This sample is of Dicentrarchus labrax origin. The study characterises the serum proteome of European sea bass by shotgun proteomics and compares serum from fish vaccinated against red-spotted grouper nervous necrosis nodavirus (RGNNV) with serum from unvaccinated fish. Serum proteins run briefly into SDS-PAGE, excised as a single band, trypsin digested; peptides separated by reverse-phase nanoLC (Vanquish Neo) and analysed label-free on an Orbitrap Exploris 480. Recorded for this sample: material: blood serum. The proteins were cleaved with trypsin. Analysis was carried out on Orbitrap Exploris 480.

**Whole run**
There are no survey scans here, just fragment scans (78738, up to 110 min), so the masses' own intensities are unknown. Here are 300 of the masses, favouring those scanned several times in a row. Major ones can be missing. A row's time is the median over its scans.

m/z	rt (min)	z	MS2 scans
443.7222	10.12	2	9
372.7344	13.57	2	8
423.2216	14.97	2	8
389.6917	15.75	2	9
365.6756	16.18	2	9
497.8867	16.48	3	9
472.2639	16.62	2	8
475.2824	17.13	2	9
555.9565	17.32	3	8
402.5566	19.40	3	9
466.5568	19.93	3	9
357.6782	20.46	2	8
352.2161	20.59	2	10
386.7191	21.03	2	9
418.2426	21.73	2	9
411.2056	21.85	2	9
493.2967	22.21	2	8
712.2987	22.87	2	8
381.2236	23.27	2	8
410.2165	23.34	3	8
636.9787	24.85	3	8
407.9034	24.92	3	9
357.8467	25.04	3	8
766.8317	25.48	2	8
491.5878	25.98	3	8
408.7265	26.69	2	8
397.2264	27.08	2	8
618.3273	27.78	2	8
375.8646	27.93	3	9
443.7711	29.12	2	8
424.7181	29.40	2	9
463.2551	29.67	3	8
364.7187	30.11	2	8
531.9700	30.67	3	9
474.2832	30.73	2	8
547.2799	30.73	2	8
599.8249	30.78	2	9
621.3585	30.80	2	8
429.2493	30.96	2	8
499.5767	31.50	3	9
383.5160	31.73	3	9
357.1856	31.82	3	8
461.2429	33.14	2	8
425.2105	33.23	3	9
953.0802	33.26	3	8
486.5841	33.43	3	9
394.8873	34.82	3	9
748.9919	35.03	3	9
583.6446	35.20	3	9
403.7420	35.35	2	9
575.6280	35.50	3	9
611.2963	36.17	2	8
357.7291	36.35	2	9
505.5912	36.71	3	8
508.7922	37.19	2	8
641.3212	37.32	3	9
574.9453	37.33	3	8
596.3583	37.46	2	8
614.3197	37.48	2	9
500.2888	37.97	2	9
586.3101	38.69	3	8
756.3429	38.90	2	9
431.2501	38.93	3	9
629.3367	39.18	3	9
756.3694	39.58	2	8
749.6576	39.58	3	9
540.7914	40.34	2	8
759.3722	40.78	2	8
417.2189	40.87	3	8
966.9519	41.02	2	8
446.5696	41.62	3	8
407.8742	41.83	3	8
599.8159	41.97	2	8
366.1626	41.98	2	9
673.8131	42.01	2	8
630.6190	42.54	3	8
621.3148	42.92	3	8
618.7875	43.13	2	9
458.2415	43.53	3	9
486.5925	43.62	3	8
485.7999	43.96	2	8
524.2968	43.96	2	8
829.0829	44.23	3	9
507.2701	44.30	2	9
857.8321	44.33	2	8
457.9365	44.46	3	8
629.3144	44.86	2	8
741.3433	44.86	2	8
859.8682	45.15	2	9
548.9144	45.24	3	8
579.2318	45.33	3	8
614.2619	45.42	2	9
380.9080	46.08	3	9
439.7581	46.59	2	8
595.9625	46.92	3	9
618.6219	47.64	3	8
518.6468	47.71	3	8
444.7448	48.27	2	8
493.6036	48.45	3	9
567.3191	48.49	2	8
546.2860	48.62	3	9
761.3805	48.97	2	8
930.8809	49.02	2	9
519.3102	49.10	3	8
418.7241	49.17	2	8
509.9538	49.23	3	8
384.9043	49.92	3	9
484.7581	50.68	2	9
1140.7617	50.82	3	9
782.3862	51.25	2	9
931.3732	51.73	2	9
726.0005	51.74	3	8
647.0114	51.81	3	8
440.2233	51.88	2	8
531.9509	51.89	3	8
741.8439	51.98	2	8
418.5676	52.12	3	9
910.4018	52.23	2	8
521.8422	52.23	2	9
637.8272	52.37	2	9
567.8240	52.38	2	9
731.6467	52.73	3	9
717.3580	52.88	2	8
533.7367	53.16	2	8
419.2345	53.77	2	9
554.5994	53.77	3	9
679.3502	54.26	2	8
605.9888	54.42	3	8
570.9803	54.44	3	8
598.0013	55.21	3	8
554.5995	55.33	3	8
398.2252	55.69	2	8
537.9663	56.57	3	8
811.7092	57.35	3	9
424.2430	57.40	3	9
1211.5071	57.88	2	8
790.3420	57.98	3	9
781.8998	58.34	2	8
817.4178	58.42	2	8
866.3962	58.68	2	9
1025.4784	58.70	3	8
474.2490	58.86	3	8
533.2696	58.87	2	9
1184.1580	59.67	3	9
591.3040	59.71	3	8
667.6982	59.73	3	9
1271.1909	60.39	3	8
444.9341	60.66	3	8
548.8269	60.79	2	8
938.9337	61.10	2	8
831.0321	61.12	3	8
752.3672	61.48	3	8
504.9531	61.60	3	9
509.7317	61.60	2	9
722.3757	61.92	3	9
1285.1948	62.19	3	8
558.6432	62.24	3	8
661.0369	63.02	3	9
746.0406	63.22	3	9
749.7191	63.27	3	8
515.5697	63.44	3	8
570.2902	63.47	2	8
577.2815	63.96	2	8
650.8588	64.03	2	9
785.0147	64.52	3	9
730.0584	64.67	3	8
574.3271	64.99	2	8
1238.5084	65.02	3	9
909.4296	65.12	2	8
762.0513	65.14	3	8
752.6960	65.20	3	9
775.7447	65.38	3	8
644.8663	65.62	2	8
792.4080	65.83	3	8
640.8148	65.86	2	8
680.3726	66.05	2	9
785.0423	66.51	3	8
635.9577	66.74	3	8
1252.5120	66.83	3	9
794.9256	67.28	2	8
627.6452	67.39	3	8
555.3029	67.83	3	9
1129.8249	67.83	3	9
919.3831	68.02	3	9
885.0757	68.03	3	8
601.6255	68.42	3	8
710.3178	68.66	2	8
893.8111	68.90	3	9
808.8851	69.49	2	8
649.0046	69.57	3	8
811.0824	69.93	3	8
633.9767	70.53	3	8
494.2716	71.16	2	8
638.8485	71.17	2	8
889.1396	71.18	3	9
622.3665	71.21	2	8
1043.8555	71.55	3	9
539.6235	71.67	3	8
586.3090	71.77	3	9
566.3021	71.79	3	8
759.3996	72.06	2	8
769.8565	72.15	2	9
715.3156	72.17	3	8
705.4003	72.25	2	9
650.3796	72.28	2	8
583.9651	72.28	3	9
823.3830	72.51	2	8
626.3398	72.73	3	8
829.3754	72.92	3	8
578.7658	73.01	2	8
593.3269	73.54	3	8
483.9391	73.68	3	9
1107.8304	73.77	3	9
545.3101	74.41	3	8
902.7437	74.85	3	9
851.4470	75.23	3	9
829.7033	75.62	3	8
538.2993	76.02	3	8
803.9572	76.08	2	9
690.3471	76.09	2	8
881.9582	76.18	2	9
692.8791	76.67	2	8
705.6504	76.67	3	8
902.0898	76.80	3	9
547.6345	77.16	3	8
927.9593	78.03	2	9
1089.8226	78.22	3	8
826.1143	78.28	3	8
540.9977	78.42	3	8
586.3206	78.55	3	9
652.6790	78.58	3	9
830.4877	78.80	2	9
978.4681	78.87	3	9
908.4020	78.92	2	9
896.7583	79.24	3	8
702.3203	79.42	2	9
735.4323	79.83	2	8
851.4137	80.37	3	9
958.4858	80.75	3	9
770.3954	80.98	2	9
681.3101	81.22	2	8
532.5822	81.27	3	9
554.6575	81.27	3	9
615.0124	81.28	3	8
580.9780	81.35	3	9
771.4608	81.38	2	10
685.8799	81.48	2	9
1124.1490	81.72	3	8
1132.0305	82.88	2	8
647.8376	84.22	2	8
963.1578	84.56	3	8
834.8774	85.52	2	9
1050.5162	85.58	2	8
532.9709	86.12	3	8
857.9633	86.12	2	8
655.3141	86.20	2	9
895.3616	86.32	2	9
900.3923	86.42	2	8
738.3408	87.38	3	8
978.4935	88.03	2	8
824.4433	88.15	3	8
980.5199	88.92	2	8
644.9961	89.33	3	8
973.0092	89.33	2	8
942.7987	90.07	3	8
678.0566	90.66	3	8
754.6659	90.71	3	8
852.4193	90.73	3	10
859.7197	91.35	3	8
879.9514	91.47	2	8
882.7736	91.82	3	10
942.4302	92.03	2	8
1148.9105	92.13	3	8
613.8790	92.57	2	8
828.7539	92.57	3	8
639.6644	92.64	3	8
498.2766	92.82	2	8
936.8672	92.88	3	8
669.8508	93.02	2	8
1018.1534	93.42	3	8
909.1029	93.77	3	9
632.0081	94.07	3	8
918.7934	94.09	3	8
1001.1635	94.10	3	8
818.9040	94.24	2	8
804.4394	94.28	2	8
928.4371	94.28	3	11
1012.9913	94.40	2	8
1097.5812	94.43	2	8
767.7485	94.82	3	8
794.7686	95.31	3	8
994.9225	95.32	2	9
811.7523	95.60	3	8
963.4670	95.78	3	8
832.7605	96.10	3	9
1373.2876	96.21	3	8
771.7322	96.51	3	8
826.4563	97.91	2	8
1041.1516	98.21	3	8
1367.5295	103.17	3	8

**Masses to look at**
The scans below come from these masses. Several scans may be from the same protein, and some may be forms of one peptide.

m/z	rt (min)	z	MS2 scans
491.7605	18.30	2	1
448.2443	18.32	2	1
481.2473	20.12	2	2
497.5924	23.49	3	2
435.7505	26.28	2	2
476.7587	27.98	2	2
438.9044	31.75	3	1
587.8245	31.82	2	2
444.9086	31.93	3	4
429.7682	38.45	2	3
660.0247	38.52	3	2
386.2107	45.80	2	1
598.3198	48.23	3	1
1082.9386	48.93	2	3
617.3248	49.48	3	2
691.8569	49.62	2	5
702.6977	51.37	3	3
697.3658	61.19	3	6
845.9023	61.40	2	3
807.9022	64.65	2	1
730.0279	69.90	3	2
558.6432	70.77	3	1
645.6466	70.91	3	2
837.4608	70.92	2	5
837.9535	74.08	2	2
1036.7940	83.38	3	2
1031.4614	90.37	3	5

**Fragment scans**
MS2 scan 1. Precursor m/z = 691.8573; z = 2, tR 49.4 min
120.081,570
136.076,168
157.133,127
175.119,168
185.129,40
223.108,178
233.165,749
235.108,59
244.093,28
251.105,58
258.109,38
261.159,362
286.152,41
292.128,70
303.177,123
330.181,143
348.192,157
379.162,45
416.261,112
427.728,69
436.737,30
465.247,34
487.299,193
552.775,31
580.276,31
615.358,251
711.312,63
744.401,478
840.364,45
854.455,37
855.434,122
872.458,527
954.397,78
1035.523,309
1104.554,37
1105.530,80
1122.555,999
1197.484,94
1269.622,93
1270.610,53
Annotation:
120.081: F immonium
136.076: Y immonium
175.119: y1
223.108: internal SY-CO
233.165: a2
235.108: internal FS
251.105: internal SY
258.109: internal QE
261.159: b2
286.152: y2-NH3
292.128: internal YQ
303.177: y2
330.181: b3-H2O
348.192: b3
379.162: internal SYQ
416.261: y3
427.728: y7-H2O++
436.737: y7++
487.299: y4
552.775: y9-H2O++
615.358: y5
744.401: y6
854.455: y7-H2O
855.434: y7-NH3
872.458: y7
1035.523: y8
1104.554: y9-H2O
1105.530: y9-NH3
1122.555: y9
1269.622: y10
Best match: LFSYQEQALQR, probability 0.99
From: Complement component 5 (A0A8P4K0Z8)
Further peaks fit a co-eluting peptide: ALDQNEMEEFR (2+), giving b2 185.129, y4 580.276, y5 711.312, y7 954.397, y9 1197.484

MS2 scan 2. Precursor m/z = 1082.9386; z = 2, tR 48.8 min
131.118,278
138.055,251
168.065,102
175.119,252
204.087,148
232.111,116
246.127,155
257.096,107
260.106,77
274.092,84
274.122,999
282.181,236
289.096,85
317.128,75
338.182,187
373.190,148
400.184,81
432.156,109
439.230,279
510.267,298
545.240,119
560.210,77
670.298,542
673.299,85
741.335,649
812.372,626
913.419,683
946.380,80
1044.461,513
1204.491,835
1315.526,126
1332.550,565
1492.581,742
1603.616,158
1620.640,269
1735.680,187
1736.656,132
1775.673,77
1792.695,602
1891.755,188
Annotation:
175.119: y1
232.111: internal C[Carbamidomethyl]V-CO
246.127: a2
260.106: internal C[Carbamidomethyl]V
274.122: b2
289.096: internal QC[Carbamidomethyl]
317.128: internal C[Carbamidomethyl]VG
338.182: y2
373.190: b3
400.184: internal VGDQ
432.156: internal C[Carbamidomethyl]VGD
439.230: y3
510.267: y4
545.240: b5
670.298: y5
673.299: b6
741.335: y6
812.372: y7
913.419: y8
946.380: y16++
1044.461: y9
1204.491: y10
1315.526: y11-NH3
1332.550: y11
1492.581: y12
1603.616: y13-NH3
1620.640: y13
1735.680: y14
1775.673: y15-NH3
1792.695: y15
1891.755: y16
Best match: LC[Carbamidomethyl]VGDQC[Carbamidomethyl]QC[Carbamidomethyl]MTAAC[Carbamidomethyl]ATYR, probability 0.99
From: Complement component 5 (A0A8P4K0Z8)

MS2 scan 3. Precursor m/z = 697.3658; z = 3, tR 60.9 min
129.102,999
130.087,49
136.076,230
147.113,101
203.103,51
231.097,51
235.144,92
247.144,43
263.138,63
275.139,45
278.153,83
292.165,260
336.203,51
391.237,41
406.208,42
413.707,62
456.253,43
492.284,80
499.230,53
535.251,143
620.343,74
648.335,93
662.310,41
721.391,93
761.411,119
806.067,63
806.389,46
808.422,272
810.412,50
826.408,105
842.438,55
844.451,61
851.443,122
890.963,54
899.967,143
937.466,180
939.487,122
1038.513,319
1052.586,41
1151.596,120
Annotation:
129.102: y1-H2O
130.087: y1-NH3
136.076: Y immonium
147.113: y1
203.103: internal TE-CO
231.097: internal TE
275.139: b2-NH3
278.153: y2
292.165: b2
391.237: y3
406.208: internal PPPN
413.707: b7++
492.284: y4
535.251: internal PPPNE
620.343: y5
648.335: internal PPPNEL
721.391: y6
808.422: y7
826.408: b7
842.438: y15-H2O++
851.443: y15++
890.963: y16-H2O++
899.967: y16++
937.466: y8
939.487: b8
1038.513: y9
1052.586: b9
1151.596: y10
Best match: YKPPPNELLTESTQTLMK, probability 0.99
From: Complement component 5 (A0A8P4K0Z8)

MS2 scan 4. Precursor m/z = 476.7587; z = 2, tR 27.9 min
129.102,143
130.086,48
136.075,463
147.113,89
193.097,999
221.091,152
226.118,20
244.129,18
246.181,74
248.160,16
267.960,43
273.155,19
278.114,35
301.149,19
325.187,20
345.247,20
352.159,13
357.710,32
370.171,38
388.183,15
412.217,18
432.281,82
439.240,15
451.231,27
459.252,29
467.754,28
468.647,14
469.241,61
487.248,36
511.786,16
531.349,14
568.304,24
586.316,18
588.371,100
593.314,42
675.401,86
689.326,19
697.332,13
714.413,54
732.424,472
Annotation:
129.102: y1-H2O
130.086: y1-NH3
136.075: Y immonium
147.113: y1
193.097: a2
221.091: b2
226.118: internal SGV-H2O
244.129: internal SGV
246.181: y2
278.114: b3
301.149: internal GSGV
345.247: y3
357.710: y8-H2O++
432.281: y4
439.240: y9-H2O++
467.754: prec-H2O++
531.349: y5
588.371: y6
675.401: y7
689.326: b8-H2O
714.413: y8-H2O
732.424: y8
Best match: GYGSGVSVVK, probability 0.99
From: Complement component 5 (A0A8P4K0Z8)

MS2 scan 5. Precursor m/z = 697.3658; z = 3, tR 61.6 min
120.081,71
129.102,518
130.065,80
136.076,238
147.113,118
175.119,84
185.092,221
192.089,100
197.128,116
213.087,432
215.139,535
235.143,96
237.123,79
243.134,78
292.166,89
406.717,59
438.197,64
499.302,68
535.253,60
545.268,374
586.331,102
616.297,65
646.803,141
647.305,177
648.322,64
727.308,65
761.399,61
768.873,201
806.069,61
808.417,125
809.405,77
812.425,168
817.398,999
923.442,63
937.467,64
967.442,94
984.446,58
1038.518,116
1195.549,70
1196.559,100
The same precursor as scan 3. The peaks in common include that scan's b2, y1, y7, y8 and y9.
Annotation:
129.102: y1-H2O
136.076: Y immonium
147.113: y1
292.166: b2
808.417: y7
937.467: y8
1038.518: y9
Best match: YKPPPNELLTESTQTLMK, probability 0.90
From: Complement component 5 (A0A8P4K0Z8)

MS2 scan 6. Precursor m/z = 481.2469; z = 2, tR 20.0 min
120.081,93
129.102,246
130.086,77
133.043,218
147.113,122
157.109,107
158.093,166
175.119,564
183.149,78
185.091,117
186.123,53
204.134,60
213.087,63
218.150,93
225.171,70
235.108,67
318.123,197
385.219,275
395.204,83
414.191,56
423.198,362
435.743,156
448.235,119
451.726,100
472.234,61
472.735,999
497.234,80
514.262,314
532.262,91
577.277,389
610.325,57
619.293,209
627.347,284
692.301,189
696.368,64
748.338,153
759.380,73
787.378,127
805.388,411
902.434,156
Annotation:
133.043: C(cam) immonium
157.109: y1-H2O
158.093: y1-NH3
175.119: y1
318.123: y2-NH3
385.219: b3
448.235: y3
472.735: prec-NH3++
497.234: b4-NH3
514.262: b4
577.277: y4
610.325: b5-NH3
627.347: b5
692.301: y5
759.380: a6
787.378: b6
805.388: y6
Best match: RLDEIC[Carbamidomethyl]R, probability 0.99
From: Complement component 5 (A0A8P4K0Z8)

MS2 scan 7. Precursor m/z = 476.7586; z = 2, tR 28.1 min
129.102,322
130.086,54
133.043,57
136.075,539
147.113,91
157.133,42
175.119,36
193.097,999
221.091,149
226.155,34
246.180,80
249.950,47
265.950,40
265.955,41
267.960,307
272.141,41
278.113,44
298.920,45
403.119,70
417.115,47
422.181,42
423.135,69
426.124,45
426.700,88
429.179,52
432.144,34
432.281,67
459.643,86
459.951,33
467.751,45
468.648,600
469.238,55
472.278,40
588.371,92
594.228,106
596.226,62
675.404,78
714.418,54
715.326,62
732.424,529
Same precursor as scan 4 and at about the same time. Recurring here: scan 4's b2, b3, y1, y2, y4, y6, y7 and y8.
Annotation:
129.102: y1-H2O
130.086: y1-NH3
136.075: Y immonium
147.113: y1
193.097: a2
221.091: b2
246.180: y2
278.113: b3
432.281: y4
467.751: prec-H2O++
588.371: y6
675.404: y7
714.418: y8-H2O
732.424: y8
Best match: GYGSGVSVVK, probability 0.99
From: Complement component 5 (A0A8P4K0Z8)

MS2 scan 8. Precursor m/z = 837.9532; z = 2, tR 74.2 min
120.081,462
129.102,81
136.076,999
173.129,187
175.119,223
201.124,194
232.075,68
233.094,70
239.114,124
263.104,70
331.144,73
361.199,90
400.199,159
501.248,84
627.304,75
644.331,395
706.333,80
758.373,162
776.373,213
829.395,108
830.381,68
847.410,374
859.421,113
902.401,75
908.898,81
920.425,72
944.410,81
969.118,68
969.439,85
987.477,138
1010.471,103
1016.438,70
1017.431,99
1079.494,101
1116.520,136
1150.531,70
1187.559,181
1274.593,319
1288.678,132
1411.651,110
Annotation: none
Best match: unassigned

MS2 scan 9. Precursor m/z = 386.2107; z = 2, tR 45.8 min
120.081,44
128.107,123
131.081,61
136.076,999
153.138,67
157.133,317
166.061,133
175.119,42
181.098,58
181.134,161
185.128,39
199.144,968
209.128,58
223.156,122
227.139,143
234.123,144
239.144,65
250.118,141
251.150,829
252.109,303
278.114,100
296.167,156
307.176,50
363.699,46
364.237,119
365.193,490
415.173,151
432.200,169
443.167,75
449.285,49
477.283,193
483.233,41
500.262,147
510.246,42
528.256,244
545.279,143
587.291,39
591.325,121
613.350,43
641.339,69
Annotation:
120.081: F immonium
157.133: a2
185.128: b2
587.291: y5
Best match: LAIHNFG, probability 0.60
From: Nuclear transport factor 2 (nutf2, A0A8C4DJH8), if the peptide is right

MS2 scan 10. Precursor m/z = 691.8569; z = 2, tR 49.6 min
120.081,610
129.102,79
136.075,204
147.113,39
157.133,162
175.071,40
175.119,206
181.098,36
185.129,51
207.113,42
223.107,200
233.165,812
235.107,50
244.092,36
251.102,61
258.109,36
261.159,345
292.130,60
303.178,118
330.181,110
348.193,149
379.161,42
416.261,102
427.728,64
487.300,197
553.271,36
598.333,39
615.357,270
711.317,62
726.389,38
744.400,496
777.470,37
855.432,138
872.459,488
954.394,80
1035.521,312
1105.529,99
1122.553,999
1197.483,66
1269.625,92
Same precursor as scan 1 and at about the same time. Recurring here: scan 1's y3, y4, y5, y6, y7, y8, y9 and y10.
Annotation:
120.081: F immonium
136.075: Y immonium
157.133: internal AL-CO
175.119: y1
185.129: internal AL
207.113: internal FS-CO
223.107: internal SY-CO
233.165: a2
235.107: internal FS
251.102: internal SY
258.109: internal QE
261.159: b2
292.130: internal YQ
303.178: y2
330.181: b3-H2O
348.193: b3
379.161: internal SYQ
416.261: y3
427.728: y7-H2O++
487.300: y4
553.271: y9-NH3++
598.333: y5-NH3
615.357: y5
726.389: y6-H2O
744.400: y6
855.432: y7-NH3
872.459: y7
1035.521: y8
1105.529: y9-NH3
1122.553: y9
1269.625: y10
Best match: LFSYQEQALQR, probability 0.99
From: Complement component 5 (A0A8P4K0Z8)

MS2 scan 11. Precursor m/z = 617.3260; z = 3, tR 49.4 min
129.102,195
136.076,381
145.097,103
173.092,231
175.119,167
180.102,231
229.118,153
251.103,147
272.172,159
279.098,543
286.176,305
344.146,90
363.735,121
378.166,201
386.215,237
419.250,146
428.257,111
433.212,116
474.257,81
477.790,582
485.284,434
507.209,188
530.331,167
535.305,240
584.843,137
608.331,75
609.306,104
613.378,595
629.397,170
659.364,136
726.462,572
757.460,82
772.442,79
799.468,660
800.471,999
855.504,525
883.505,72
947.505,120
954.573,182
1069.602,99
Annotation:
175.119: y1
530.331: y4
629.397: y5
757.460: y6
Best match: GKEFEAVSSGTQVEIIR, probability 0.90
From: Complement component 5 (A0A8P4K0Z8)

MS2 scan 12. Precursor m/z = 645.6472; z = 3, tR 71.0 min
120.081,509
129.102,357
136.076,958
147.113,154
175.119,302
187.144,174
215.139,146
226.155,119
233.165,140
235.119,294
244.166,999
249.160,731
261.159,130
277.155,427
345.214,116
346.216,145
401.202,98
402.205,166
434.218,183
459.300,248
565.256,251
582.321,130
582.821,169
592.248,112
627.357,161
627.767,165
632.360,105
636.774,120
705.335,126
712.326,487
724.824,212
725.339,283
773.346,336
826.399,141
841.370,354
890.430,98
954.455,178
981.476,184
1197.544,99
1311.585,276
Annotation:
120.081: F immonium
136.076: Y immonium
175.119: y1
235.119: internal PH
249.160: a2
277.155: b2
434.218: y3
565.256: y4
592.248: internal PHNDQ
705.335: internal PHNDQL
712.326: y5
724.824: y11++
773.346: y12++
841.370: y6
954.455: y7
981.476: b8
1197.544: y9
1311.585: y10
Best match: LYIPHNDQLEFMC[Carbamidomethyl]VR, probability 0.99
From: Sushi domain-containing protein (A0A8P4GCI1)

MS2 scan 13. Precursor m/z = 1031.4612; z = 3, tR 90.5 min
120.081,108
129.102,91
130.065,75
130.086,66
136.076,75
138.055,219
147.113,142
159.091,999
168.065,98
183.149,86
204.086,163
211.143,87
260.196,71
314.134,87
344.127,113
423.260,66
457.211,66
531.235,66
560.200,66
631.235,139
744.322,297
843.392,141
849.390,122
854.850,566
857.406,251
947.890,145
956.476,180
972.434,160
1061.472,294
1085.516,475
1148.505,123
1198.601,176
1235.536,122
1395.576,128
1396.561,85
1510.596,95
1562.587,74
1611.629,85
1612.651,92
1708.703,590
Annotation:
129.102: y1-H2O
130.086: y1-NH3
136.076: Y immonium
147.113: y1
159.091: W immonium
183.149: a2
211.143: b2
260.196: y2
314.134: internal PTD
344.127: internal PMD
423.260: y3
457.211: b4
531.235: y8++
560.200: internal PMDSE
631.235: internal PMDSEA
744.322: b7
849.390: y6
854.850: y14++
857.406: b8
947.890: y15++
956.476: b9
1061.472: y8
1085.516: b10
1148.505: y9
1198.601: b11
1235.536: y10
1395.576: y11
1510.596: y12
1611.629: y13
1708.703: y14
Best match: LPMDSEALVELWPTDC[Carbamidomethyl]SSPDC[Carbamidomethyl]HEYIK, probability 0.98
From: Complement component 5 (A0A8P4K0Z8)

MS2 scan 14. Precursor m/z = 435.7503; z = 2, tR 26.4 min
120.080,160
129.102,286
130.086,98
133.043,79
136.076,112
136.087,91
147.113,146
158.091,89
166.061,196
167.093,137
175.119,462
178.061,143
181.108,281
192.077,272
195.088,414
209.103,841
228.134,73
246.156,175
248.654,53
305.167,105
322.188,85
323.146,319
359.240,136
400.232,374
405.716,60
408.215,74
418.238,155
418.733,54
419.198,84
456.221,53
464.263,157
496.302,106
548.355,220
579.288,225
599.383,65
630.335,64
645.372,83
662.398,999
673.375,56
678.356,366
Annotation:
120.080: F immonium
158.091: y1-NH3
175.119: y1
181.108: a2
209.103: b2
228.134: internal NI
322.188: y2
323.146: b3
400.232: y6++
548.355: y4
645.372: y5-NH3
662.398: y5
Best match: AHNIIFR, probability 0.99
From: Sushi domain-containing protein (A0A8P4GCI1)

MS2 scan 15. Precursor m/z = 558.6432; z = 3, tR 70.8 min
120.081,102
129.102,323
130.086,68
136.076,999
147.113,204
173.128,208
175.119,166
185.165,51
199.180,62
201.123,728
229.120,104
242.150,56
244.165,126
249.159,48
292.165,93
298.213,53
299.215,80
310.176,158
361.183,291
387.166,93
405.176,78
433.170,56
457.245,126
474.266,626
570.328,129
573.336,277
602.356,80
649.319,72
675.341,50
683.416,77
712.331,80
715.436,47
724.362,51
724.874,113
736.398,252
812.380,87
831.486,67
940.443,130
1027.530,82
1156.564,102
Annotation:
129.102: y1-H2O
130.086: y1-NH3
147.113: y1
173.128: a2
201.123: b2
831.486: y8
Best match: TVVSPMEVTNGVITVK, probability 0.60
From: Complement component 5 (A0A8P4K0Z8), if the peptide is right

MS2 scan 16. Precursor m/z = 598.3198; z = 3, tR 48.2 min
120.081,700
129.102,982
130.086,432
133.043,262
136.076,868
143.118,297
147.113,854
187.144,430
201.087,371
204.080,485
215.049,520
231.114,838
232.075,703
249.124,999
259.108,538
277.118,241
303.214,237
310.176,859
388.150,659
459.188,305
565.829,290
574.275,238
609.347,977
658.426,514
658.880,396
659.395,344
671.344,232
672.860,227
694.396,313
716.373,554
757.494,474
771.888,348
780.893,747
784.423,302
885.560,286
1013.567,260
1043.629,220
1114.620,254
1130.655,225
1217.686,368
Annotation:
120.081: F immonium
129.102: y1-H2O
130.086: y1-NH3
147.113: y1
201.087: internal EA
249.124: a2
259.108: b2-H2O
277.118: b2
303.214: y2
388.150: b3-H2O
459.188: b4-H2O
565.829: y10++
609.347: y11++
658.426: y5
658.880: y12++
694.396: y13++
757.494: y6
885.560: y7
1043.629: y9
1130.655: y10
1217.686: y11
Best match: EFEAVSSGTQVEIIRK, probability 0.99
From: Complement component 5 (A0A8P4K0Z8)

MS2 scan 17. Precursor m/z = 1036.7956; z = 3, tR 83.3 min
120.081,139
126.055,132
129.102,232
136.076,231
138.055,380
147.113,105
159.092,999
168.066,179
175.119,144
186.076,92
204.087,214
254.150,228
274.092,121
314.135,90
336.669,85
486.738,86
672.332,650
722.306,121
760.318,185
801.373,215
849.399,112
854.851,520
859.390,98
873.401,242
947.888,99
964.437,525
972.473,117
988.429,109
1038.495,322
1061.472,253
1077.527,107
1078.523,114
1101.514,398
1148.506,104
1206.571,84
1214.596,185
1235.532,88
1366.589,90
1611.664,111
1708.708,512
Relative to scan 13, this peptide measures about 16.00 Da heavier. The peaks in common include scan 13's y1, y6, y8, y9, y10, y14, y14++ and y15++. Shifted by that mass: scan 13's b7 to 760.318, b8 to 873.401, b9 to 972.473, b10 to 1101.514, b11 to 1214.596.
Annotation:
129.102: y1-H2O
136.076: Y immonium
147.113: y1
159.092: W immonium
314.135: internal PTD
336.669: y5-NH3++
672.332: y5-NH3
760.318: b7
849.399: y6
854.851: y14++
873.401: b8
947.888: y15++
972.473: b9
1061.472: y8
1101.514: b10
1148.506: y9
1214.596: b11
1235.532: y10
1708.708: y14
Best match: LPM[Oxidation]DSEALVELWPTDC[Carbamidomethyl]SSPDC[Carbamidomethyl]HEYIK, probability 0.98
From: Complement component 5 (A0A8P4K0Z8)

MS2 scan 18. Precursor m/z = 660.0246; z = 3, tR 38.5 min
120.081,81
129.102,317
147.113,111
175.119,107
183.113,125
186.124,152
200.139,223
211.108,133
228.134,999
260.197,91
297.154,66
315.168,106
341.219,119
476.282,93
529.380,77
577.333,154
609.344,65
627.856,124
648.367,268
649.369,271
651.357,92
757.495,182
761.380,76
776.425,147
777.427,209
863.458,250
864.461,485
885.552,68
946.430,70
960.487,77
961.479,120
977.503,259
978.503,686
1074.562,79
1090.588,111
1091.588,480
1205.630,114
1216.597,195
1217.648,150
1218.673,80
Relative to scan 16, the neutral mass is about 185.11 Da heavier. The peaks in common include that scan's y1, y6, y7 and y11++.
Annotation:
120.081: F immonium
129.102: y1-H2O
147.113: y1
186.124: b2
200.139: y3-NH3++
297.154: b3-H2O
315.168: b3
529.380: y4
609.344: y11++
757.495: y6
761.380: b7
885.552: y7
Best match: GKEFEAVSSGTQVEIIRK, probability 0.90
From: Complement component 5 (A0A8P4K0Z8)
Further peaks fit a co-eluting peptide: INLNSQATSTLR (2+), giving y1 175.119, b2 228.134, b3 341.219, y4 476.282, y5 577.333, y6 648.367, y7 776.425, y8 863.458, y9 977.503, y10 1090.588

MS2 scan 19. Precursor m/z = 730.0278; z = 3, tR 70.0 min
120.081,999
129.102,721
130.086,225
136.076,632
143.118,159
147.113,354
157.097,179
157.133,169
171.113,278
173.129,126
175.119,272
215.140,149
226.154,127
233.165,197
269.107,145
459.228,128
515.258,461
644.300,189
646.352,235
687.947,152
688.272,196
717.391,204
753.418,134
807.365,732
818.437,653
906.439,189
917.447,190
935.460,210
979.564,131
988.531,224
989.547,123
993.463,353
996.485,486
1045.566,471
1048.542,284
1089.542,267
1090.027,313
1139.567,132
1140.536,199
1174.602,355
Annotation:
120.081: F immonium
136.076: Y immonium
175.119: y1
459.228: b9-H2O++
515.258: y4
644.300: y5
807.365: y6
906.439: y7
917.447: b9-H2O
935.460: b9
993.463: y8
1048.542: b10
1140.536: y9
Best match: FRVTGASESLFSVYEPQDR, probability 0.90
From: Complement component 5 (A0A8P4K0Z8)
Further peaks fit a co-eluting peptide: LGIEGGITAGDVTVR (2+), giving b2 171.113, y6 646.352, y7 717.391, y8 818.437, y11 1045.566, y12 1174.602

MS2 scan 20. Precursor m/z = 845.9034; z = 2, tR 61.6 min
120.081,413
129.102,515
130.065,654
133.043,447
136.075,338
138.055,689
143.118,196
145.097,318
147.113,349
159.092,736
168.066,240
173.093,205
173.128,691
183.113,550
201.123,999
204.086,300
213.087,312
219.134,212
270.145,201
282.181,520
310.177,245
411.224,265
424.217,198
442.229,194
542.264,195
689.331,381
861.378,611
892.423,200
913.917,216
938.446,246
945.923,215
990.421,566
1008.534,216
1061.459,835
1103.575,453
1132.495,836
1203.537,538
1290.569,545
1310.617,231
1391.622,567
Annotation:
120.081: F immonium
129.102: y1-H2O
136.075: Y immonium
147.113: y1
173.128: a2
183.113: b2-H2O
201.123: b2
282.181: b3-H2O
310.177: y2
411.224: y3
542.264: y4
689.331: y5
861.378: y7
990.421: y8
1061.459: y9
1132.495: y10
1203.537: y11
1290.569: y12
1391.622: y13
Best match: VTVTSAAAEGDFMTYK, probability 0.99
From: Complement component 5 (A0A8P4K0Z8)

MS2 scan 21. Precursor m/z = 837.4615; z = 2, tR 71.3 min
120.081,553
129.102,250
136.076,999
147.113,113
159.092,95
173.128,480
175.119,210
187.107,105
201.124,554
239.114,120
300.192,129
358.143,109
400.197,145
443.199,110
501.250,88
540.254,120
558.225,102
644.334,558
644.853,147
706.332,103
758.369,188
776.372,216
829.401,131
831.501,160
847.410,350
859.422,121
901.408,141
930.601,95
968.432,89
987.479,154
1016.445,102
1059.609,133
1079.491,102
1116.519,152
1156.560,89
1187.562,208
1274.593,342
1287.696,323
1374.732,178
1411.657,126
Annotation:
129.102: y1-H2O
147.113: y1
173.128: a2
201.124: b2
300.192: b3
358.143: internal PME
831.501: y8
1059.609: y10
1287.696: y12
1374.732: y13
Best match: TVVSPMEVTNGVITVK, probability 0.90
From: Complement component 5 (A0A8P4K0Z8)

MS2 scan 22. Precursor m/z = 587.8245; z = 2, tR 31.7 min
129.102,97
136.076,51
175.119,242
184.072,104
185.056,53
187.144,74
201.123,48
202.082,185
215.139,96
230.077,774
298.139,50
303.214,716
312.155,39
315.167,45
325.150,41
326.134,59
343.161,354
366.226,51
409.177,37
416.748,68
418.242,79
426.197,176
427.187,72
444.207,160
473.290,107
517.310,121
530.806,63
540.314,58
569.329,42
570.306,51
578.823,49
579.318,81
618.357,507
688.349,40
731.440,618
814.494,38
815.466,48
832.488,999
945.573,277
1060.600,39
Annotation:
175.119: y1
187.144: internal LT-CO
201.123: internal TV
202.082: a2
215.139: internal LT
230.077: b2
303.214: y2
315.167: a3
325.150: b3-H2O
326.134: b3-NH3
343.161: b3
366.226: y6++
416.748: y7++
418.242: y3
426.197: b4-H2O
444.207: b4
473.290: y8++
517.310: y4
530.806: y9++
578.823: prec-H2O++
579.318: prec-NH3++
618.357: y5
731.440: y6
815.466: y7-NH3
832.488: y7
945.573: y8
1060.600: y9
Best match: NDLTLTVDKR, probability 0.99
From: Complement component 5 (A0A8P4K0Z8)

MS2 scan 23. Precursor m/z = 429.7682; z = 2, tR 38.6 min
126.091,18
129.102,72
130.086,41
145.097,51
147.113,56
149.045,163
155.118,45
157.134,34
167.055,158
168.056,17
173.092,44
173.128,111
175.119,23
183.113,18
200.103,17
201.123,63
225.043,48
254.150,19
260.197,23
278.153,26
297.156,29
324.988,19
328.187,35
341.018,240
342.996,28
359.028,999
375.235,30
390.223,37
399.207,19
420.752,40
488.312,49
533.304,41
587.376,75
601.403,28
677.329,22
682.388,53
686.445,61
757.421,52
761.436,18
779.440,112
Annotation:
129.102: y1-H2O
130.086: y1-NH3
145.097: a2
147.113: y1
173.092: b2
254.150: b3-H2O
260.197: y2
488.312: y4
587.376: y5
686.445: y6
Best match: ATVVEVLK, probability 0.90
From: Complement component 5 (A0A8P4K0Z8)

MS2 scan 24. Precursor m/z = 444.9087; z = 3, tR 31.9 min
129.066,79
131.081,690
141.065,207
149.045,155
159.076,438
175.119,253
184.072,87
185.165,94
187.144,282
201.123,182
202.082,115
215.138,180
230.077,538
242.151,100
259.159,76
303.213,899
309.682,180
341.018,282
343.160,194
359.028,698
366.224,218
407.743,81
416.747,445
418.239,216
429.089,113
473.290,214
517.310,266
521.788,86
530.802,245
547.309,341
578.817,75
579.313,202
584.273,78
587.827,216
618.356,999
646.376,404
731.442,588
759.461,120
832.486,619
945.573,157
Against scan 22, the neutral mass is about 158.07 Da heavier. Recurring here: scan 22's y5, y6, y6++, y7, y7++, y8, y8++ and y9++.
Annotation:
131.081: a2
141.065: b2-H2O
159.076: b2
175.119: y1
187.144: internal LT-CO
201.123: internal TV
202.082: internal ND-CO
215.138: internal LT
230.077: internal ND
259.159: y4++
303.213: y2
309.682: y5++
343.160: internal NDL
366.224: y6++
407.743: y7-H2O++
416.747: y7++
418.239: y3
473.290: y8++
517.310: y4
530.802: y9++
578.817: y10-H2O++
579.313: y10-NH3++
584.273: b6-H2O
587.827: y10++
618.356: y5
731.442: y6
832.486: y7
945.573: y8
Best match: GTNDLTLTVDKR, probability 0.99
From: Complement component 5 (A0A8P4K0Z8)

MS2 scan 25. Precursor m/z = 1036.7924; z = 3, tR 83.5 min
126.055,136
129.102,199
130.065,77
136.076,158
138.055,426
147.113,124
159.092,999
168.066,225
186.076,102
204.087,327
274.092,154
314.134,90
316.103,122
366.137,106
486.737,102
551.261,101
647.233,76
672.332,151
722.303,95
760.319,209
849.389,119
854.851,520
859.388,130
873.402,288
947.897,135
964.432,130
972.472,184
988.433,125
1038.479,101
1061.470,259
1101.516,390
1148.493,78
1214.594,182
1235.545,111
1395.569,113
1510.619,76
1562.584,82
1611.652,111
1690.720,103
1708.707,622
Same precursor as scan 17 and at about the same time. The peaks in common include scan 17's y1, y6, y8, y9, y10, y14, y14++ and y15++.
Annotation:
129.102: y1-H2O
136.076: Y immonium
147.113: y1
159.092: W immonium
314.134: internal PTD
647.233: internal PM[Oxidation]DSEA
672.332: y5-NH3
760.319: b7
849.389: y6
854.851: y14++
873.402: b8
947.897: y15++
964.432: y7
972.472: b9
1061.470: y8
1101.516: b10
1148.493: y9
1214.594: b11
1235.545: y10
1395.569: y11
1510.619: y12
1611.652: y13
1708.707: y14
Best match: LPM[Oxidation]DSEALVELWPTDC[Carbamidomethyl]SSPDC[Carbamidomethyl]HEYIK, probability 0.95
From: Complement component 5 (A0A8P4K0Z8)

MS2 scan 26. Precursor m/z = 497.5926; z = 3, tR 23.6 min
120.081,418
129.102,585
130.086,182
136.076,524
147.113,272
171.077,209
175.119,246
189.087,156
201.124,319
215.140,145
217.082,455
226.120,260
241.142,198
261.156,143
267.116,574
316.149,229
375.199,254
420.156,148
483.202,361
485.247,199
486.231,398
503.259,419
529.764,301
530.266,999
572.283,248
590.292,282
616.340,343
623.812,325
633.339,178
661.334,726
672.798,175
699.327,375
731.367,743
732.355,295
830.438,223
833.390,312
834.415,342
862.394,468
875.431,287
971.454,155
Annotation:
129.102: y1-H2O
130.086: y1-NH3
147.113: y1
261.156: y2
375.199: y3
420.156: internal TC[Carbamidomethyl]SA
485.247: b4-H2O
503.259: b4
572.283: b5-H2O
590.292: b5
616.340: y5
633.339: a6
661.334: b6
731.367: y6
830.438: y7
875.431: b8
Best match: KITC[Carbamidomethyl]SAVDIQNNK, probability 0.99
From: Complement component 5 (A0A8P4K0Z8)

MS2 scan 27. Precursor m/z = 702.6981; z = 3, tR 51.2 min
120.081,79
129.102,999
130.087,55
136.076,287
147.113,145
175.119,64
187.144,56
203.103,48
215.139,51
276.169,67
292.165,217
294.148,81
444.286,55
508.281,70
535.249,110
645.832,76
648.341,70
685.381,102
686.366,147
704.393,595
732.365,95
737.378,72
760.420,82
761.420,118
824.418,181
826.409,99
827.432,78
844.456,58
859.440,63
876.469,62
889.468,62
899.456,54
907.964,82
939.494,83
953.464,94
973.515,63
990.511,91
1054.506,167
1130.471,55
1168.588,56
Relative to scan 3, this peptide measures about 16.00 Da heavier. Recurring here: that scan's b2, b7, b8 and y1. Moved by the same mass: that scan's y2 to 294.148, y4 to 508.281, y7 to 824.418, y8 to 953.464, y9 to 1054.506.
Annotation:
129.102: y1-H2O
130.087: y1-NH3
136.076: Y immonium
147.113: y1
292.165: b2
294.148: y2
508.281: y4
535.249: internal PPPNE
648.341: y17+++
760.420: y7-CH4SO
824.418: y7
826.409: b7
859.440: y15++
889.468: y8-CH4SO
899.456: y16-NH3++
907.964: y16++
939.494: b8
953.464: y8
990.511: y9-CH4SO
1054.506: y9
Best match: YKPPPNELLTESTQTLM[Oxidation]K, probability 0.99
From: Complement component 5 (A0A8P4K0Z8)

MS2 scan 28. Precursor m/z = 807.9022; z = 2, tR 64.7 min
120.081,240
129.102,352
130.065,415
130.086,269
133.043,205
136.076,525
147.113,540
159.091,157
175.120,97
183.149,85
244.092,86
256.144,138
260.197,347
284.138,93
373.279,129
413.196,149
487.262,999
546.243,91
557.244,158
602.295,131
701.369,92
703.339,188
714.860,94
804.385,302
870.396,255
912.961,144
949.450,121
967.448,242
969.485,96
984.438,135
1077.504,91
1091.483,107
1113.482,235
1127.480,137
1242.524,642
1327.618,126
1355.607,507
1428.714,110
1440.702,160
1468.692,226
Annotation:
129.102: y1-H2O
130.086: y1-NH3
133.043: C(cam) immonium
147.113: y1
260.197: y2
373.279: y3
413.196: b3
557.244: b9++
870.396: b7
984.438: b8
1113.482: b9
1242.524: b10
1327.618: a11
1355.607: b11
1440.702: a12
1468.692: b12
Best match: C[Pyro-carbamidomethyl]LRPC[Carbamidomethyl]TVNEELIK, probability 0.70
From: Sushi domain-containing protein (A0A8P4GCI1), if the peptide is right

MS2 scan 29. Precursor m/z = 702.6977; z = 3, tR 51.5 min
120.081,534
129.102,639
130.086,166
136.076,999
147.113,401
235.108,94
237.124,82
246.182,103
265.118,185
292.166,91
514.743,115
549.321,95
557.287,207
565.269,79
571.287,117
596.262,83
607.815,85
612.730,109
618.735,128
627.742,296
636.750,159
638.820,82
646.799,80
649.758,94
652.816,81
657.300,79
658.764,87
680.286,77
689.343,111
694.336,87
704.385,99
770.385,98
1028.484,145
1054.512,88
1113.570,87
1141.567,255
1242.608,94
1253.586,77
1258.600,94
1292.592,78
Same precursor as scan 27 and at about the same time. Shared peaks include scan 27's b2, y1 and y9.
Annotation:
129.102: y1-H2O
130.086: y1-NH3
136.076: Y immonium
147.113: y1
292.166: b2
1054.512: y9
Best match: YKPPPNELLTESTQTLM[Oxidation]K, probability 0.60
From: Complement component 5 (A0A8P4K0Z8), if the peptide is right

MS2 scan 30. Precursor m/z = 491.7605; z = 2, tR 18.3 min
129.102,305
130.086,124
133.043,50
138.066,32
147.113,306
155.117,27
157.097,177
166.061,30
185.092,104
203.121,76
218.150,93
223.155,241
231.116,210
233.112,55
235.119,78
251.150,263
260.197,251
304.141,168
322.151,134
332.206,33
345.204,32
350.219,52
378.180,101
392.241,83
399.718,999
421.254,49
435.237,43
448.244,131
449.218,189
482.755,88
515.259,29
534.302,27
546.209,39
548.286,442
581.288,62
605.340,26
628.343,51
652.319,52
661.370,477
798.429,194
Annotation:
129.102: y1-H2O
130.086: y1-NH3
133.043: C(cam) immonium
147.113: y1
157.097: a2
185.092: b2
218.150: y2
223.155: internal HL-CO
235.119: internal PH
251.150: internal HL
304.141: b3-H2O
322.151: b3
350.219: internal HLV
378.180: y3
399.718: y7++
421.254: internal HLVA
435.237: b4
448.244: y8++
449.218: y4
482.755: prec-H2O++
534.302: b5
548.286: y5
605.340: b6
661.370: y6
798.429: y7
Best match: SPHLVAC[Carbamidomethyl]AK, probability 0.99
From: Complement component 5 (A0A8P4K0Z8)

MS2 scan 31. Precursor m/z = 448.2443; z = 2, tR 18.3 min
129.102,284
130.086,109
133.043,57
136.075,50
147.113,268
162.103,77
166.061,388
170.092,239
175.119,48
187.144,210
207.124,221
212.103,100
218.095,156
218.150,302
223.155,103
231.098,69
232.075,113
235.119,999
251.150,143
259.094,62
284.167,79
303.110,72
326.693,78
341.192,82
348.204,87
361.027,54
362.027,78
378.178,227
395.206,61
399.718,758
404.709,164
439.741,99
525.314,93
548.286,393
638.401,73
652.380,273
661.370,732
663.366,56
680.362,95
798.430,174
Compared with scan 30, the neutral mass is about 87.03 Da lighter. Shared peaks include scan 30's y1, y2, y3, y5, y6, y7 and y7++. Moved by the same mass: scan 30's b3 to 235.119 (b2 here), b4 to 348.204 (b3 here).
Annotation:
129.102: y1-H2O
130.086: y1-NH3
133.043: C(cam) immonium
147.113: y1
207.124: a2
218.150: y2
223.155: internal HL-CO
232.075: internal AC[Carbamidomethyl]
235.119: b2
251.150: internal HL
303.110: internal AC[Carbamidomethyl]A
348.204: b3
378.178: y3
399.718: y7++
548.286: y5
661.370: y6
798.430: y7
Best match: PHLVAC[Carbamidomethyl]AK, probability 0.99
From: Complement component 5 (A0A8P4K0Z8)

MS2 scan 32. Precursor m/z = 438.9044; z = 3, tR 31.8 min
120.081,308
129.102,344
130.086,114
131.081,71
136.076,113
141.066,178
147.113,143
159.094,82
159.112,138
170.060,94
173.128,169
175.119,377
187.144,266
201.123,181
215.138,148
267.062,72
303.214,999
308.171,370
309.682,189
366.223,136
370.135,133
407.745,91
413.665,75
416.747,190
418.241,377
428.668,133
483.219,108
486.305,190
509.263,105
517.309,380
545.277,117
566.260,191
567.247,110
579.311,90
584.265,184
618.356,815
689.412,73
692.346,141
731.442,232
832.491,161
Compared with scan 24, this peptide measures about 18.01 Da lighter. Recurring here: that scan's y3, y4, y5, y5++, y6, y6++, y7 and y7++. Moved by the same mass: that scan's b2 to 141.066.
Annotation:
141.066: b2
173.128: internal TV-CO
175.119: y1
187.144: internal LT-CO
201.123: internal TV
215.138: internal LT
303.214: y2
309.682: y5++
366.223: y6++
370.135: b4
407.745: y7-H2O++
416.747: y7++
418.241: y3
483.219: b5
517.309: y4
566.260: b6-H2O
579.311: y10-NH3++
584.265: b6
618.356: y5
731.442: y6
832.491: y7
Best match: GT[Dehydrated]NDLTLTVDKR, probability 0.60; else GTND[Dehydrated]LTLTVDKR, probability 0.25
Too few site-determining ions to place the modification firmly.
From: Complement component 5 (A0A8P4K0Z8)

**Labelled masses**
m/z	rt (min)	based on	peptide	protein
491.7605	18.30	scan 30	SPHLVAC[Carbamidomethyl]AK	Complement component 5 (A0A8P4K0Z8)
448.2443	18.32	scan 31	PHLVAC[Carbamidomethyl]AK	Complement component 5 (A0A8P4K0Z8)
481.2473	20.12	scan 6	RLDEIC[Carbamidomethyl]R	Complement component 5 (A0A8P4K0Z8)
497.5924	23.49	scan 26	KITC[Carbamidomethyl]SAVDIQNNK	Complement component 5 (A0A8P4K0Z8)
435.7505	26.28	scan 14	AHNIIFR	Sushi domain-containing protein (A0A8P4GCI1)
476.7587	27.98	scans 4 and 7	GYGSGVSVVK	Complement component 5 (A0A8P4K0Z8)
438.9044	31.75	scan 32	GT[Dehydrated]NDLTLTVDKR (site uncertain)	Complement component 5 (A0A8P4K0Z8)
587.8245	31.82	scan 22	NDLTLTVDKR	Complement component 5 (A0A8P4K0Z8)
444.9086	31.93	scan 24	GTNDLTLTVDKR	Complement component 5 (A0A8P4K0Z8)
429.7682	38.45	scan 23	ATVVEVLK	Complement component 5 (A0A8P4K0Z8)
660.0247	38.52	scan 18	GKEFEAVSSGTQVEIIRK	Complement component 5 (A0A8P4K0Z8)
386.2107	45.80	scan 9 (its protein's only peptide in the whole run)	LAIHNFG (uncertain)	nutf2, if the peptide is right (rests on one peptide)
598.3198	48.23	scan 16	EFEAVSSGTQVEIIRK	Complement component 5 (A0A8P4K0Z8)
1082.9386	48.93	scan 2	LC[Carbamidomethyl]VGDQC[Carbamidomethyl]QC[Carbamidomethyl]MTAAC[Carbamidomethyl]ATYR	Complement component 5 (A0A8P4K0Z8)
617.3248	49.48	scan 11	GKEFEAVSSGTQVEIIR	Complement component 5 (A0A8P4K0Z8)
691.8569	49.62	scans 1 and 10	LFSYQEQALQR	Complement component 5 (A0A8P4K0Z8)
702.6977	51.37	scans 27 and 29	YKPPPNELLTESTQTLM[Oxidation]K	Complement component 5 (A0A8P4K0Z8)
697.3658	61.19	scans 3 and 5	YKPPPNELLTESTQTLMK	Complement component 5 (A0A8P4K0Z8)
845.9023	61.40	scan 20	VTVTSAAAEGDFMTYK	Complement component 5 (A0A8P4K0Z8)
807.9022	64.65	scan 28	C[Pyro-carbamidomethyl]LRPC[Carbamidomethyl]TVNEELIK (uncertain)	Sushi domain-containing protein (A0A8P4GCI1), if the peptide is right
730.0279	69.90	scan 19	FRVTGASESLFSVYEPQDR	Complement component 5 (A0A8P4K0Z8)
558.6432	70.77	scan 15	TVVSPMEVTNGVITVK (uncertain)	Complement component 5 (A0A8P4K0Z8), if the peptide is right
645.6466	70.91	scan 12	LYIPHNDQLEFMC[Carbamidomethyl]VR	Sushi domain-containing protein (A0A8P4GCI1)
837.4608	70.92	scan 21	TVVSPMEVTNGVITVK	Complement component 5 (A0A8P4K0Z8)
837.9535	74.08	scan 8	no label	-
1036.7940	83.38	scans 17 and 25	LPM[Oxidation]DSEALVELWPTDC[Carbamidomethyl]SSPDC[Carbamidomethyl]HEYIK	Complement component 5 (A0A8P4K0Z8)
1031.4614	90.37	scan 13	LPMDSEALVELWPTDC[Carbamidomethyl]SSPDC[Carbamidomethyl]HEYIK	Complement component 5 (A0A8P4K0Z8)

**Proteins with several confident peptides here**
- Scans 1, 2, 3, 4, 5, 6, 7, 10, 11, 13, 16, 17, 18, 19, 20, 21, 22, 23, 24, 25, 26, 27, 30, 31 and 32: 18 peptides of Complement component 5 (A0A8P4K0Z8). These scans cover residues 1387-1412, 1446-1472, 1530-1548, 1555-1601, 1610-1633, 1636-1665 and 1687-1712 of its 1730 residues. Scans 15 and 29 may belong here too.
- Scans 12 and 14: 2 peptides of Sushi domain-containing protein (A0A8P4GCI1). These scans cover residues 139-145 and 152-166 of its 195 residues. Scan 28 may belong here too.